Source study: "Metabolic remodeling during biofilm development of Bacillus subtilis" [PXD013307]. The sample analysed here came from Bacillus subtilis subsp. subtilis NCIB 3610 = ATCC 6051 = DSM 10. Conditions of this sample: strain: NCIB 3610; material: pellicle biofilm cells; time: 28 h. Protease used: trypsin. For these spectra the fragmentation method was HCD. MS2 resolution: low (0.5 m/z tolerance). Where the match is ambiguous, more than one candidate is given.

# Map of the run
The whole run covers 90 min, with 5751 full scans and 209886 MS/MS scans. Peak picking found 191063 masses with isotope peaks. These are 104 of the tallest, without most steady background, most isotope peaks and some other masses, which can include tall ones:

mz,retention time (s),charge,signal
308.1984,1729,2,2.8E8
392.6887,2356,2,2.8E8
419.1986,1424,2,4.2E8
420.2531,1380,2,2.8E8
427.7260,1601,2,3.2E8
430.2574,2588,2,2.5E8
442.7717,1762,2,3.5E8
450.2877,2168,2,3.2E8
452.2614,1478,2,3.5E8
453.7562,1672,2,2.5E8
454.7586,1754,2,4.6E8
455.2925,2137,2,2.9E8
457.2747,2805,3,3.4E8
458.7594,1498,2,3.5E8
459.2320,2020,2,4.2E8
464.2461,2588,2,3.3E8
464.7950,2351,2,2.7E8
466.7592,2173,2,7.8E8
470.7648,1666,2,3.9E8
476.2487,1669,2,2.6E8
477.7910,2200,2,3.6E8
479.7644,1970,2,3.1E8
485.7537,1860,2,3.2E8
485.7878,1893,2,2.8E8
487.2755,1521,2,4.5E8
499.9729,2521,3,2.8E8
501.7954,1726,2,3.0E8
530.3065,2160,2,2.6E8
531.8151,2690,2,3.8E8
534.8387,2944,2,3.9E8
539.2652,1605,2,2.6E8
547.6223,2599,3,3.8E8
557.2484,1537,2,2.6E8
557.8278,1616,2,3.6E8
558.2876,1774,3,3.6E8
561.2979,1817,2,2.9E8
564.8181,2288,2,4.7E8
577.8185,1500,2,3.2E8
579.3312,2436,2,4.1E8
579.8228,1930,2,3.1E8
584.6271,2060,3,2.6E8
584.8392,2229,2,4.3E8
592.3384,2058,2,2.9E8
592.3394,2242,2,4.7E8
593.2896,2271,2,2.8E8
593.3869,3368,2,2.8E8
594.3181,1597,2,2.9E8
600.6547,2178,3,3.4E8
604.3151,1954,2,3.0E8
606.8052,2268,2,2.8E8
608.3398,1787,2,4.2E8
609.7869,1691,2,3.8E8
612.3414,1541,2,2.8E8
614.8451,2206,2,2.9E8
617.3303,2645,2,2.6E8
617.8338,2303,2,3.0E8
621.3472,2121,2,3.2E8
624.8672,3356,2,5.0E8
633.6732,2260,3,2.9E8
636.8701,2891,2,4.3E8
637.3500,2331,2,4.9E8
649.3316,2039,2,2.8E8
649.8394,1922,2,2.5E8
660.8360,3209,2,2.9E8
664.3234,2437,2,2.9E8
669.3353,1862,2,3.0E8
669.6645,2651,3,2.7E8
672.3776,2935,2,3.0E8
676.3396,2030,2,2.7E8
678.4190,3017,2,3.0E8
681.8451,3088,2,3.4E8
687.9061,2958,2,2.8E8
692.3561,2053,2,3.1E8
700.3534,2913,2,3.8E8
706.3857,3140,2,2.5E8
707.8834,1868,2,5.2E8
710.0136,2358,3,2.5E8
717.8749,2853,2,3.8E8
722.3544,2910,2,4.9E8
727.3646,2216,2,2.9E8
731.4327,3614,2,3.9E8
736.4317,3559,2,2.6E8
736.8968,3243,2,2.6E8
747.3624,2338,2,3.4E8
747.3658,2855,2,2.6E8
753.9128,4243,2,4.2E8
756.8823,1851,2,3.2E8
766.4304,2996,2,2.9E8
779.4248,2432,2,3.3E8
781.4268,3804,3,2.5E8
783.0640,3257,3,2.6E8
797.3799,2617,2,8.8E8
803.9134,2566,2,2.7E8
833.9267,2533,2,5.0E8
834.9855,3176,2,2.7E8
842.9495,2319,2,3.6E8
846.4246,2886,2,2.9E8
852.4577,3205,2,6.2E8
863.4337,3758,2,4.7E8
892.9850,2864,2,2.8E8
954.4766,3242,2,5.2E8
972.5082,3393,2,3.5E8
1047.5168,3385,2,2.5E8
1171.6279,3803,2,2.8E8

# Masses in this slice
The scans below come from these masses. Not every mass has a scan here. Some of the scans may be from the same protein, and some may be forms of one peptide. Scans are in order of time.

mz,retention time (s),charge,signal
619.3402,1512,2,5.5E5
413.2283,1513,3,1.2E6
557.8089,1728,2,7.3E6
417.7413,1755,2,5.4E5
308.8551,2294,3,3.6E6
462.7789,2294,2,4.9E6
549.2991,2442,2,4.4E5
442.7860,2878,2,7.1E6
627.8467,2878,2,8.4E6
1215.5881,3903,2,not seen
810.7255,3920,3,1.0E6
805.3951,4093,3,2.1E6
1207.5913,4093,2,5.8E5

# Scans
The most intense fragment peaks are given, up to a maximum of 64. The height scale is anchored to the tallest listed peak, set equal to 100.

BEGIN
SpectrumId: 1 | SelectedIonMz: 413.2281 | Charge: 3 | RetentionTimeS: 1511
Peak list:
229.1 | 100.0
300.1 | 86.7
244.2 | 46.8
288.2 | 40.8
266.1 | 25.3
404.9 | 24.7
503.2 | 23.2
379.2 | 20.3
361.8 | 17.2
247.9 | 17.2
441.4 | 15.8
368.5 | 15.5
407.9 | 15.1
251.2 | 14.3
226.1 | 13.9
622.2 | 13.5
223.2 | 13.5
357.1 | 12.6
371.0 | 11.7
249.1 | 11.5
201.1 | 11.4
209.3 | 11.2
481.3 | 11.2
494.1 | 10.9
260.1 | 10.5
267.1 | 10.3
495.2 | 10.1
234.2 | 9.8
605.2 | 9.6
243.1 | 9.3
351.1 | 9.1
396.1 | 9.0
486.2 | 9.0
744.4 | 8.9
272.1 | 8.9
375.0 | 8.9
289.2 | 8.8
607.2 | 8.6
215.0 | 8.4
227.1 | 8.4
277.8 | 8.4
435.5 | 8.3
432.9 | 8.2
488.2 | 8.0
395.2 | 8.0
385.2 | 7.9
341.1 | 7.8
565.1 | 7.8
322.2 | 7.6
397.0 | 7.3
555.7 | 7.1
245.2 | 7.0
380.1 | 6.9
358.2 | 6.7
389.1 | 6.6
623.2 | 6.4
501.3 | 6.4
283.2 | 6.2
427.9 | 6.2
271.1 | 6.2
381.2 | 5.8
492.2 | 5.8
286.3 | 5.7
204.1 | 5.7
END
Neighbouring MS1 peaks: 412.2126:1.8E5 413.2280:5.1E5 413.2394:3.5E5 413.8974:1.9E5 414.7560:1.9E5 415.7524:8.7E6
Proposed peptide: KMQDLGAHIPK, probability 0.99
Protein: 3-dehydroquinate dehydratase (aroD, P35146)
Ions assigned: 226.1 is y2-H2O; 244.2 is y2; 260.1 is b2; 283.2 is y5 2+; 300.1 is b5-H2O 2+ or b5-NH3 2+; 357.1 is y3; 368.5 is y7 2+; 441.4 is b8 2+; 486.2 is b4-NH3; 494.1 is y4; 503.2 is b4; 565.1 is y5; 622.2 is y6; 623.2 is y6 isotope; 744.4 is b7

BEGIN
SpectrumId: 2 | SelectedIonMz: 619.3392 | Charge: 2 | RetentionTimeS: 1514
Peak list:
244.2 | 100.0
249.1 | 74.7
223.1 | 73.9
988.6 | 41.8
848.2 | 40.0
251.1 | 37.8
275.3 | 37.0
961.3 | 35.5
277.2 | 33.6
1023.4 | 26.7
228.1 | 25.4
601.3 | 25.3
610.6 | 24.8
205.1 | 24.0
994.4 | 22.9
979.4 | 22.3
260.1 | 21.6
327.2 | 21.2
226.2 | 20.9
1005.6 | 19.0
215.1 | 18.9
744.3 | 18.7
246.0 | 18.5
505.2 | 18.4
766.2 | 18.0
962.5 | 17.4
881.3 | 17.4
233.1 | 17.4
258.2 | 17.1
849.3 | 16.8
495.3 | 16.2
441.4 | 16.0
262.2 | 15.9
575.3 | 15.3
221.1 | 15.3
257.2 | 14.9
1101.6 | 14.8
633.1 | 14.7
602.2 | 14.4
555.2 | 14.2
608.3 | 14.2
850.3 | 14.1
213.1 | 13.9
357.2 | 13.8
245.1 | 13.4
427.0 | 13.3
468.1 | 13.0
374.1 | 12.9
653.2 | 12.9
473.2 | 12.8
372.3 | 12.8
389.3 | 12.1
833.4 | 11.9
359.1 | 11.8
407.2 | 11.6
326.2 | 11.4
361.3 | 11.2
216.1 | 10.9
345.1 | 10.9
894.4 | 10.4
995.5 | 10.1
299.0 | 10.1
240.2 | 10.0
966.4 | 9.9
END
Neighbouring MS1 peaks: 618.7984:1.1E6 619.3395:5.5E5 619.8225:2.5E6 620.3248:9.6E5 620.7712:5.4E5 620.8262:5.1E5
The same neutral mass as scan 1, in a different charge state and at about the same time. The peaks in common include that scan's b2, b7, y2 and y3.
Proposed peptide: KMQDLGAHIPK, probability 0.90
Protein: 3-dehydroquinate dehydratase (aroD, P35146)
Ions assigned: 244.2 is y2; 260.1 is b2; 357.2 is y3; 610.6 is precursor-H2O 2+; 744.3 is b7; 833.4 is y8-NH3; 881.3 is b8; 994.4 is b9; 995.5 is b9 isotope

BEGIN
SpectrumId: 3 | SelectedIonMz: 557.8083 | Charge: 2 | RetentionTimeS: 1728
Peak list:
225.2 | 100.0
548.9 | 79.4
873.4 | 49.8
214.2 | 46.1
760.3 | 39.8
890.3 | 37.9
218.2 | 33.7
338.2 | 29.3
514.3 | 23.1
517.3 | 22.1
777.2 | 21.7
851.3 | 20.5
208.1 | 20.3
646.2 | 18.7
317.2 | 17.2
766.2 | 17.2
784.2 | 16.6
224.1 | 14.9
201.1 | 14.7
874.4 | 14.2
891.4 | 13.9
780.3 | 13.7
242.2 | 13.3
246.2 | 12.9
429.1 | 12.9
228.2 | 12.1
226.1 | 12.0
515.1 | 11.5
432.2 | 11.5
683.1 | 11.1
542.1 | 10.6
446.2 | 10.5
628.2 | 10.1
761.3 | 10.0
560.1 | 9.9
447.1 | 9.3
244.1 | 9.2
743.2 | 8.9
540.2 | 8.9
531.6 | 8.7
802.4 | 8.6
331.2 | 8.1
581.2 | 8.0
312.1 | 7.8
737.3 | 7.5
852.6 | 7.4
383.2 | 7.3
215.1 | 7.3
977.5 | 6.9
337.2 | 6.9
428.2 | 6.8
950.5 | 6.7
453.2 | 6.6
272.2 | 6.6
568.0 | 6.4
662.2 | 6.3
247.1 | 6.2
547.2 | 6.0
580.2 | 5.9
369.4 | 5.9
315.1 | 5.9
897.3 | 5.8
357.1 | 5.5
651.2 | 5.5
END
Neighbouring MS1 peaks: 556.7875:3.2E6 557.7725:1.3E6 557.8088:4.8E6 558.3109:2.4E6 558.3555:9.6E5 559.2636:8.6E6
Proposed peptide: QILNEAEAVK, probability 0.99
Protein: 3-dehydroquinate dehydratase (aroD, P35146)
Ions assigned: 214.2 is a2; 224.1 is b2-H2O; 225.2 is b2-NH3; 228.2 is y2-H2O; 242.2 is b2; 246.2 is y2; 317.2 is y3; 337.2 is b3-H2O; 338.2 is b3-NH3; 446.2 is y4; 517.3 is y5; 548.9 is precursor-H2O 2+; 580.2 is b5-H2O; 581.2 is b5-NH3; 646.2 is y6; 651.2 is b6-H2O; 760.3 is y7; 761.3 is y7 isotope; 780.3 is b7-H2O; 851.3 is b8-H2O; 873.4 is y8; 874.4 is y8 isotope; 950.5 is b9-H2O

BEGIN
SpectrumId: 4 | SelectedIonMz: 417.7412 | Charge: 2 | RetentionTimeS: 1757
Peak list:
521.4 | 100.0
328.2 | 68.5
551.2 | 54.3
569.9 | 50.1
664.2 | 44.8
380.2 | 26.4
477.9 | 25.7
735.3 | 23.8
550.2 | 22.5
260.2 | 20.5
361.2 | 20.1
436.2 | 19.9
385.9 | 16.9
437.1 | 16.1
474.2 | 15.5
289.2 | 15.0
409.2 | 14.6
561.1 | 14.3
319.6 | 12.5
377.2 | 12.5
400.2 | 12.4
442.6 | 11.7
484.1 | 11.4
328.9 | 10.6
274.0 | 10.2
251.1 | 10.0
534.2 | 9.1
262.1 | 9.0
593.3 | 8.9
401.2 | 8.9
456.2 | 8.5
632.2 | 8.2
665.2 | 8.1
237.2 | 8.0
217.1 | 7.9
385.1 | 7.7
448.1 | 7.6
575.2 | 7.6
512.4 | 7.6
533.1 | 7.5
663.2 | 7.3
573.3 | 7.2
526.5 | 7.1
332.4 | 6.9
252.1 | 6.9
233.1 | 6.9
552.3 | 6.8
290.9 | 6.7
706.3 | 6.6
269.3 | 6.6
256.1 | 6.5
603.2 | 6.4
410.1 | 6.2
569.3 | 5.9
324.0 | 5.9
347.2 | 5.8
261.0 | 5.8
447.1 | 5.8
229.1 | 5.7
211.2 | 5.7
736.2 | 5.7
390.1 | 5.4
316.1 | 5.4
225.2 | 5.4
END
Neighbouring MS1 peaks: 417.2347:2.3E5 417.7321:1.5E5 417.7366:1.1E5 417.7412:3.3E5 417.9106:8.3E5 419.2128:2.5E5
Proposed peptide: M[+15.9949]NVLTIK, probability 0.90
Protein: 3-dehydroquinate dehydratase (aroD, P35146)
Ions assigned: 260.2 is y2; 262.1 is b2; 361.2 is b3 or y3; 456.2 is b4-H2O; 474.2 is b4 or y4; 573.3 is y5; 575.2 is b5

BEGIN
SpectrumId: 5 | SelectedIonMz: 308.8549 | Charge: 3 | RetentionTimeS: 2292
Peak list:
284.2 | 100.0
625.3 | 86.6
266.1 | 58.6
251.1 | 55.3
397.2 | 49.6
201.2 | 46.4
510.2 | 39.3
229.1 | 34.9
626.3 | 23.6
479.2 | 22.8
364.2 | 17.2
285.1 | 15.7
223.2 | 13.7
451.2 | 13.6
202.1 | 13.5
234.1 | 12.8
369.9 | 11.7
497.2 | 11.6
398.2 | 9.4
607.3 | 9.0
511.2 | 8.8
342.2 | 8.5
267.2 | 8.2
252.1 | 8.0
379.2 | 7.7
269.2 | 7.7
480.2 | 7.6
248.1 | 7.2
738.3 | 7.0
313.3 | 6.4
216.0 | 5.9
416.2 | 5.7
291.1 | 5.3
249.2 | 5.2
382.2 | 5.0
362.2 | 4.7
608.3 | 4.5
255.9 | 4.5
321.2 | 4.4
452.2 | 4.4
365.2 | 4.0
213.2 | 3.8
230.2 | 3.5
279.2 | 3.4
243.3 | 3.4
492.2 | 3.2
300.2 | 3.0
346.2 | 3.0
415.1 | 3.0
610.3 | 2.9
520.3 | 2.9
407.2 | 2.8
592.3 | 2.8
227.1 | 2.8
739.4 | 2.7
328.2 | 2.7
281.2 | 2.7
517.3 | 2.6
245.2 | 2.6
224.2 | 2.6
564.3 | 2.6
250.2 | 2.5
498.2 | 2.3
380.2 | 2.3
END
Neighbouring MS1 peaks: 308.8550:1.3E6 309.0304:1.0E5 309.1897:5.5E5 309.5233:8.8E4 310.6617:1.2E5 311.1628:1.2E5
Proposed peptide: SVLDILHK, probability 0.85
Protein: 3-dehydroquinate dehydratase (aroD, P35146)
Ions assigned: 266.1 is y2-H2O; 284.2 is y2; 300.2 is b3; 369.9 is y6 2+; 397.2 is y3; 398.2 is y3 isotope; 415.1 is b4; 510.2 is y4; 511.2 is y4 isotope; 607.3 is y5-H2O; 608.3 is y5-H2O isotope; 625.3 is y5; 626.3 is y5 isotope; 738.3 is y6; 739.4 is y6 isotope

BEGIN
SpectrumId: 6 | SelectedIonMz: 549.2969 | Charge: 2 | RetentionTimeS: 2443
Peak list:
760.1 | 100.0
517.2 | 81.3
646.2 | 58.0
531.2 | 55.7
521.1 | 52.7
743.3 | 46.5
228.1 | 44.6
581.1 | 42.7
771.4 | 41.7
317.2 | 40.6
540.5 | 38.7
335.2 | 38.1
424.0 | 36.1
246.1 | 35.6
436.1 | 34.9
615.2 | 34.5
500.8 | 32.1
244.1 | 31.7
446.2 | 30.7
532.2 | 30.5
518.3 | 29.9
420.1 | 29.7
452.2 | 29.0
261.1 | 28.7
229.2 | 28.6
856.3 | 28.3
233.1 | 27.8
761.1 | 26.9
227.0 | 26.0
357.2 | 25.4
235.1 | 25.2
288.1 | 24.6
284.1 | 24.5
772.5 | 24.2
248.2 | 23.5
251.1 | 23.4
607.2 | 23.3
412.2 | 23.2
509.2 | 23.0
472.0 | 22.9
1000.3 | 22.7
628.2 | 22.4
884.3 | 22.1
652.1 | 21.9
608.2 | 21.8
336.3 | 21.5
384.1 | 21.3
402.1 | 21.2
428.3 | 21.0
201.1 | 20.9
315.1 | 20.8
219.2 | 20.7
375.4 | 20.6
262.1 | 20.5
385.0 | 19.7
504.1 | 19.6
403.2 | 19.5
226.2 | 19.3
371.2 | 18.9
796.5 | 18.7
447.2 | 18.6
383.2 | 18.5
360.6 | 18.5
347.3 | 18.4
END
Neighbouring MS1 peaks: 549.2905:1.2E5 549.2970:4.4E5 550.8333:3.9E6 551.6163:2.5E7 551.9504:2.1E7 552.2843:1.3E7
Relative to scan 3, this peptide measures about 17.02 Da lighter. Recurring here: that scan's y2, y3, y4, y5, y6 and y7.
Proposed peptide: [-17.0265]-QILNEAEAVK, probability 0.99
Protein: 3-dehydroquinate dehydratase (aroD, P35146)
Ions assigned: 228.1 is y2-H2O; 246.1 is y2; 317.2 is y3; 446.2 is y4; 452.2 is b4; 517.2 is y5; 518.3 is y5 isotope; 540.5 is precursor-H2O 2+; 581.1 is b5; 628.2 is y6-H2O; 646.2 is y6; 652.1 is b6; 760.1 is y7; 761.1 is y7 isotope; 856.3 is y8-NH3

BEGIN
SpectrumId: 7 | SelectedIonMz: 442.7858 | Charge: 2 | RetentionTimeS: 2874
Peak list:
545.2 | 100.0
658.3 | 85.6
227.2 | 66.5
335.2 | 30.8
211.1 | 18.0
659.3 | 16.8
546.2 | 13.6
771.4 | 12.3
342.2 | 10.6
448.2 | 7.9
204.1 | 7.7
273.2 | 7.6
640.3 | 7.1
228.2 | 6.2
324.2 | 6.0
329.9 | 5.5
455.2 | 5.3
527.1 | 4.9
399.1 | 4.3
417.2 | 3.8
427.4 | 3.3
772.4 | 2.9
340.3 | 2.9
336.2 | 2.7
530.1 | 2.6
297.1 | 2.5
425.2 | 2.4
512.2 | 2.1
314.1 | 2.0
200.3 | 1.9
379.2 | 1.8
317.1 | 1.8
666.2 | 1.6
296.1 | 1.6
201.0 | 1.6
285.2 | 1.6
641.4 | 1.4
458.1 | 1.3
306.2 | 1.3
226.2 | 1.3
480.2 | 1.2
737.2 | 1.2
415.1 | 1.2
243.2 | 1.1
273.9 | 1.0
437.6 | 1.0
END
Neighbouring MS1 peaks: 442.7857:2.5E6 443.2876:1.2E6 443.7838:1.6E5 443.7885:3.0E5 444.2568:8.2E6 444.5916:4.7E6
Proposed peptide: IIIPLMGK, probability 0.99
Protein: 3-dehydroquinate dehydratase (aroD, P35146)
Ions assigned: 204.1 is y2; 227.2 is b2; 273.2 is y5 2+; 329.9 is y6 2+; 335.2 is y3; 340.3 is b3; 448.2 is y4; 545.2 is y5; 546.2 is y5 isotope; 658.3 is y6; 659.3 is y6 isotope; 771.4 is y7; 772.4 is y7 isotope

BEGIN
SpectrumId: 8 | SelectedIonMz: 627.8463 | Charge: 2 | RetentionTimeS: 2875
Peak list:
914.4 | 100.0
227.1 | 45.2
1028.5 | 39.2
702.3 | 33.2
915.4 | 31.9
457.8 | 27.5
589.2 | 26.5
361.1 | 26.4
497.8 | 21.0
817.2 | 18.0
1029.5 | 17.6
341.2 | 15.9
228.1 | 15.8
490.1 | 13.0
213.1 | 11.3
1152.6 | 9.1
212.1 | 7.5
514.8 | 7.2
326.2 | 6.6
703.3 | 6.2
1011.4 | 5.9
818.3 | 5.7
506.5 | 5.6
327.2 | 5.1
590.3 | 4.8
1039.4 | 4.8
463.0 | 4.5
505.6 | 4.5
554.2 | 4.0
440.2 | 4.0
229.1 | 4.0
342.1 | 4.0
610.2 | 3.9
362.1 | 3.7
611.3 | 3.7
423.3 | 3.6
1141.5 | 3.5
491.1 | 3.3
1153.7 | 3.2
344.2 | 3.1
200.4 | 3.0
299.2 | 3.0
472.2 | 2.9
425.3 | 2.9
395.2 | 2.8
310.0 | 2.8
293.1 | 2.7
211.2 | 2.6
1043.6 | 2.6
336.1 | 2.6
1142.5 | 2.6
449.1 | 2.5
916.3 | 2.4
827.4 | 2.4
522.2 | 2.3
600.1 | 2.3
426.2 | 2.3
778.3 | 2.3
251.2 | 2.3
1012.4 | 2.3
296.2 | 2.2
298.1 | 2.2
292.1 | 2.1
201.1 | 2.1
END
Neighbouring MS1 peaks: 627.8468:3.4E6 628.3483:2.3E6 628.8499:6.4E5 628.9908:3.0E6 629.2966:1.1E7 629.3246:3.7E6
Proposed peptide: LLNPDIVEWR, probability 0.99
Protein: 3-dehydroquinate dehydratase (aroD, P35146)
Ions assigned: 227.1 is b2; 341.2 is b3; 361.1 is y2; 362.1 is y2 isotope; 457.8 is y7 2+; 472.2 is y3-H2O; 490.1 is y3; 491.1 is y3 isotope; 589.2 is y4; 590.3 is y4 isotope; 702.3 is y5; 703.3 is y5 isotope; 817.2 is y6; 818.3 is y6 isotope; 914.4 is y7; 915.4 is y7 isotope; 1011.4 is y8-NH3; 1012.4 is y8-NH3 isotope; 1028.5 is y8; 1029.5 is y8 isotope; 1141.5 is y9; 1142.5 is y9 isotope

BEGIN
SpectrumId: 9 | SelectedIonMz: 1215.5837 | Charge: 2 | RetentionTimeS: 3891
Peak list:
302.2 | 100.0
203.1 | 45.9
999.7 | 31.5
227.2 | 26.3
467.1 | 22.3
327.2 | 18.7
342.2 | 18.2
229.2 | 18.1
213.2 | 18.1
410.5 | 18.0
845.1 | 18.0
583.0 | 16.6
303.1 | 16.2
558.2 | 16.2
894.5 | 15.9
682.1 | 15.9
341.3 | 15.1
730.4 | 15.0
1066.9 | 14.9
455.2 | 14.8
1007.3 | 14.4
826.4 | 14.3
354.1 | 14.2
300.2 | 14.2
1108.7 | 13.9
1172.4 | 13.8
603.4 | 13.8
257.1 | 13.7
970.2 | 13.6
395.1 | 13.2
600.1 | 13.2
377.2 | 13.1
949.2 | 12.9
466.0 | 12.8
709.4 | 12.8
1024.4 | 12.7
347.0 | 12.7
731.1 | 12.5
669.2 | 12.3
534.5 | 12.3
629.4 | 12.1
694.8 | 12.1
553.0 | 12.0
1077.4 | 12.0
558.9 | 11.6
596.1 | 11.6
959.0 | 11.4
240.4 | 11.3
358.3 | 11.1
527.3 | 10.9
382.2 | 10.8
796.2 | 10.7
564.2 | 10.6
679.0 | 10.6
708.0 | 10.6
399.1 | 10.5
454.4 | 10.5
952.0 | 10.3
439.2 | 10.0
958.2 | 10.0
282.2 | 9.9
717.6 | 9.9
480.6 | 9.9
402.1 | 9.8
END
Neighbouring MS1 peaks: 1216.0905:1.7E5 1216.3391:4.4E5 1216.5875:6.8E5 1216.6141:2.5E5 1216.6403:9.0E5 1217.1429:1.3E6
Proposed peptide: MAVMPNDTGDLLTLLDATYTM[+15.9949]K, probability 0.90
Protein: 3-dehydroquinate dehydratase (aroD, P35146)
Ions assigned: 203.1 is b2; 302.2 is b3; 377.2 is y3-H2O; 395.1 is y3; 558.2 is y4; 730.4 is y6; 999.7 is y18 2+

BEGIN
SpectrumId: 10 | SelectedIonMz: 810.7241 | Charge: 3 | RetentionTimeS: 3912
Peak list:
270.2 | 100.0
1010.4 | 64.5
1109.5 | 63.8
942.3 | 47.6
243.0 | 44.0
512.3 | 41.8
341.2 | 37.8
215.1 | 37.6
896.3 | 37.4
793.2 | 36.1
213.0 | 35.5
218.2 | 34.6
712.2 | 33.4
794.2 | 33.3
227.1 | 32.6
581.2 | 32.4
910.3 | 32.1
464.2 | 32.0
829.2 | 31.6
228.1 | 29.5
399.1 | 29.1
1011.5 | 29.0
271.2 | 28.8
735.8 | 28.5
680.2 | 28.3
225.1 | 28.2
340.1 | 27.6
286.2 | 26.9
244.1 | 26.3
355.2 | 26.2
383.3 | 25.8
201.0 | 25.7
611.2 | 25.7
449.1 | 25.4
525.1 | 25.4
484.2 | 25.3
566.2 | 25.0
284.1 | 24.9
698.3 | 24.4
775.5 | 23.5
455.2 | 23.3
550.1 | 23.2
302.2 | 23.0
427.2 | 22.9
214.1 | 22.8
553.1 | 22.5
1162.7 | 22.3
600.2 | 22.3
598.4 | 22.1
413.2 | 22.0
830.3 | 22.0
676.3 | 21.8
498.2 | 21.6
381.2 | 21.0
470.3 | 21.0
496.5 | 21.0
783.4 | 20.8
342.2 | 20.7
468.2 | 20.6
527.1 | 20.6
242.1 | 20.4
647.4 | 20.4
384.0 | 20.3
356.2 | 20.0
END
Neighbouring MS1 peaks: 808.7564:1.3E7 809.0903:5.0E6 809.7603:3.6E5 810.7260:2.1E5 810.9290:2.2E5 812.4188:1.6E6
Proposed peptide: MAVM[+15.9949]PNDTGDLLTLLDATYTMK, probability 0.85
Protein: 3-dehydroquinate dehydratase (aroD, P35146)
Ions assigned: 284.1 is b3-H2O; 302.2 is b3; 449.1 is b4; 581.2 is b11 2+; 775.5 is b7; 942.3 is y8

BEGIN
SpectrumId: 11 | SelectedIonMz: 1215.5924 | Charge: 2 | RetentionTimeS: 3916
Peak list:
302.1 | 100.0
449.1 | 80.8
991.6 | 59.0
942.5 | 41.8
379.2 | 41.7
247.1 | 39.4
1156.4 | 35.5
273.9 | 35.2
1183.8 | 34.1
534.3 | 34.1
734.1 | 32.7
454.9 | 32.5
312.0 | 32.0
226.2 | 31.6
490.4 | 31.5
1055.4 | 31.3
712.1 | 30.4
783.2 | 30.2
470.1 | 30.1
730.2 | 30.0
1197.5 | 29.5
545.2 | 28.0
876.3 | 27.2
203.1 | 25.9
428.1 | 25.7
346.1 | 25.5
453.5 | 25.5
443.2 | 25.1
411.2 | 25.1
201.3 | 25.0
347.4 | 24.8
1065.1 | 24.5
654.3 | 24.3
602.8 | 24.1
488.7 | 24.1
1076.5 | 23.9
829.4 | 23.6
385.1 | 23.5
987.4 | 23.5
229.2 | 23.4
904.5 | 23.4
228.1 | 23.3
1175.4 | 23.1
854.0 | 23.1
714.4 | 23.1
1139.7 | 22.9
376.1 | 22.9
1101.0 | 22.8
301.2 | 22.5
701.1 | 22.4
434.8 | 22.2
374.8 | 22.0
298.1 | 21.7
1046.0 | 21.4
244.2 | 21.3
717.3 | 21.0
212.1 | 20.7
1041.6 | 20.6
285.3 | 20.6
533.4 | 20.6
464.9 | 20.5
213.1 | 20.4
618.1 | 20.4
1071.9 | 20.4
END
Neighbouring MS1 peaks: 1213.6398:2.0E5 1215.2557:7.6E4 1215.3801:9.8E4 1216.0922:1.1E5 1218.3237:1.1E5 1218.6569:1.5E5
Same neutral mass as scan 10, at another charge and at about the same time. The peaks in common include scan 10's b3, b4 and y8.
Proposed peptide: MAVM[+15.9949]PNDTGDLLTLLDATYTMK, probability 0.90
Protein: 3-dehydroquinate dehydratase (aroD, P35146)
Ions assigned: 203.1 is b2; 302.1 is b3; 379.2 is y3; 449.1 is b4; 714.4 is y6; 829.4 is y7; 876.3 is b8; 942.5 is y8; 991.6 is y18 2+; 1055.4 is y9; 1065.1 is y19 2+; 1156.4 is y10

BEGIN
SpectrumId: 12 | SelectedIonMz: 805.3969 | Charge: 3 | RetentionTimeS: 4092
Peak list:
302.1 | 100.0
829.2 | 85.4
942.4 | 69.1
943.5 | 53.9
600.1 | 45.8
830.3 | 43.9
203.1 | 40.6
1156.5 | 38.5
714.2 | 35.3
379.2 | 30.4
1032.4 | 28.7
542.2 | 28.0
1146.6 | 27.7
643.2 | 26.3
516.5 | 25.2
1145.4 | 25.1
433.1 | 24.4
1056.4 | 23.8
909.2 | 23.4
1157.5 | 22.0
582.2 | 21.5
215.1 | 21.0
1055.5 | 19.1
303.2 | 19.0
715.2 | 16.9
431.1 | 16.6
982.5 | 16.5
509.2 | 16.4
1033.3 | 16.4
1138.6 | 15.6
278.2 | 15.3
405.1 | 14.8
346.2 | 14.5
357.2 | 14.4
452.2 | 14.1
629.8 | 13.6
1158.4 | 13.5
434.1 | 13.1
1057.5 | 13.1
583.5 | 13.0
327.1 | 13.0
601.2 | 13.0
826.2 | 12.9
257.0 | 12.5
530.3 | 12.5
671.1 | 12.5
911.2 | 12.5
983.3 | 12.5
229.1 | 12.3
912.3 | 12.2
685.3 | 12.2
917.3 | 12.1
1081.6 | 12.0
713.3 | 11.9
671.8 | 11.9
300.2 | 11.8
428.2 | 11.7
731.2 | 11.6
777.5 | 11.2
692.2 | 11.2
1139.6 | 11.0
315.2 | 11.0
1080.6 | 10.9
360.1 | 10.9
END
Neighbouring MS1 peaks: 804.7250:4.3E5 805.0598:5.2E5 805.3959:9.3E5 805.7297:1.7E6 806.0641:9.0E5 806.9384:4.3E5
Compared with scan 10, this peptide measures about 15.98 Da lighter. The peaks in common include scan 10's b3 and y8. Shifted by that mass: scan 10's b4 to 433.1.
Proposed peptide: MAVMPNDTGDLLTLLDATYTMK, probability 0.99
Protein: 3-dehydroquinate dehydratase (aroD, P35146)
Ions assigned: 203.1 is b2; 278.2 is y2; 302.1 is b3; 379.2 is y3; 405.1 is a4; 433.1 is b4; 530.3 is b5; 542.2 is y4; 629.8 is b12 2+; 643.2 is y5; 714.2 is y6; 715.2 is y6 isotope; 731.2 is a7; 829.2 is y7; 830.3 is y7 isotope; 917.3 is b9; 942.4 is y8; 1032.4 is b10; 1033.3 is b10 isotope; 1055.5 is y9; 1138.6 is y10-H2O; 1139.6 is y10-H2O isotope; 1145.4 is b11; 1156.5 is y10; 1157.5 is y10 isotope

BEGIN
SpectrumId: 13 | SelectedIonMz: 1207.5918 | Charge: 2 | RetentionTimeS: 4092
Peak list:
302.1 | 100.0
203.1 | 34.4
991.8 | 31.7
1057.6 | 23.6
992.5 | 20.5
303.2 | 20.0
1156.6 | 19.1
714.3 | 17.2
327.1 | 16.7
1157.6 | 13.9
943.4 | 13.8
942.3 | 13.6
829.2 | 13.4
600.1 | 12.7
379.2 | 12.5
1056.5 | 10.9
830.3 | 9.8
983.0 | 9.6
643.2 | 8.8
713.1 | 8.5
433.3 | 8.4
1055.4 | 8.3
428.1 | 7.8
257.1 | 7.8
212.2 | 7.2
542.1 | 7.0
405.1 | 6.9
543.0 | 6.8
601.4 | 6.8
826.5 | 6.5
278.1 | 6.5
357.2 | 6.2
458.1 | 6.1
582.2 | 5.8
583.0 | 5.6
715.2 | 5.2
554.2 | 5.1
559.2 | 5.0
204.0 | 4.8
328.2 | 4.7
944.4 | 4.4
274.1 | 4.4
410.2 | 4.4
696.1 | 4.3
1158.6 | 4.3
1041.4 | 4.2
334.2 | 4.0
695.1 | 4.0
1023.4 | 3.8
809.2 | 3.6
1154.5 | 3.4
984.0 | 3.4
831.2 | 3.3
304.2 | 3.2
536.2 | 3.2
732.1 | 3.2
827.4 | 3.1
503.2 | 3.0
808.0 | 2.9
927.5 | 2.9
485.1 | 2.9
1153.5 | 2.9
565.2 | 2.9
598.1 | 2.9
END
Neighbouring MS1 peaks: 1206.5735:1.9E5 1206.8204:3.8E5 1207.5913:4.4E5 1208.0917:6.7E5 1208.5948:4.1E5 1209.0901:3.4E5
The same neutral mass as scan 12, in a different charge state and at about the same time. Shared peaks include scan 12's y3, y4, y5, y6, y7, y8, y9 and y10.
Proposed peptide: MAVMPNDTGDLLTLLDATYTMK, probability 0.99
Protein: 3-dehydroquinate dehydratase (aroD, P35146)
Ions assigned: 203.1 is b2; 274.1 is a3; 278.1 is y2; 302.1 is b3; 379.2 is y3; 405.1 is a4; 433.3 is b4; 542.1 is y4; 643.2 is y5; 714.3 is y6; 715.2 is y6 isotope; 829.2 is y7; 942.3 is y8; 943.4 is y17 2+; 991.8 is y18 2+; 1055.4 is y9; 1156.6 is y10; 1157.6 is y10 isotope

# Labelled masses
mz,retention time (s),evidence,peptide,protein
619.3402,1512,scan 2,KMQDLGAHIPK,aroD
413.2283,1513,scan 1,KMQDLGAHIPK,aroD
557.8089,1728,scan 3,QILNEAEAVK,aroD
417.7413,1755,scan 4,M[+15.9949]NVLTIK,aroD
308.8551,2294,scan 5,SVLDILHK,aroD
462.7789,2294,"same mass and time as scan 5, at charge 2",SVLDILHK,aroD
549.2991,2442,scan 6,[-17.0265]-QILNEAEAVK,aroD
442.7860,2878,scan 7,IIIPLMGK,aroD
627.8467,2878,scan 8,LLNPDIVEWR,aroD
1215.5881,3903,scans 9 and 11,MAVM[+15.9949]PNDTGDLLTLLDATYTMK,aroD
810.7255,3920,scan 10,MAVM[+15.9949]PNDTGDLLTLLDATYTMK,aroD
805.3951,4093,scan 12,MAVMPNDTGDLLTLLDATYTMK,aroD
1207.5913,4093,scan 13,MAVMPNDTGDLLTLLDATYTMK,aroD

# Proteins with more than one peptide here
- Scans 1, 2, 3, 4, 5, 6, 7, 8, 9, 10, 11, 12 and 13: 7 peptides of 3-dehydroquinate dehydratase (aroD, P35146). These scans cover residues 1-7, 18-25, 29-48, 160-192 and 244-251 of its 255 residues.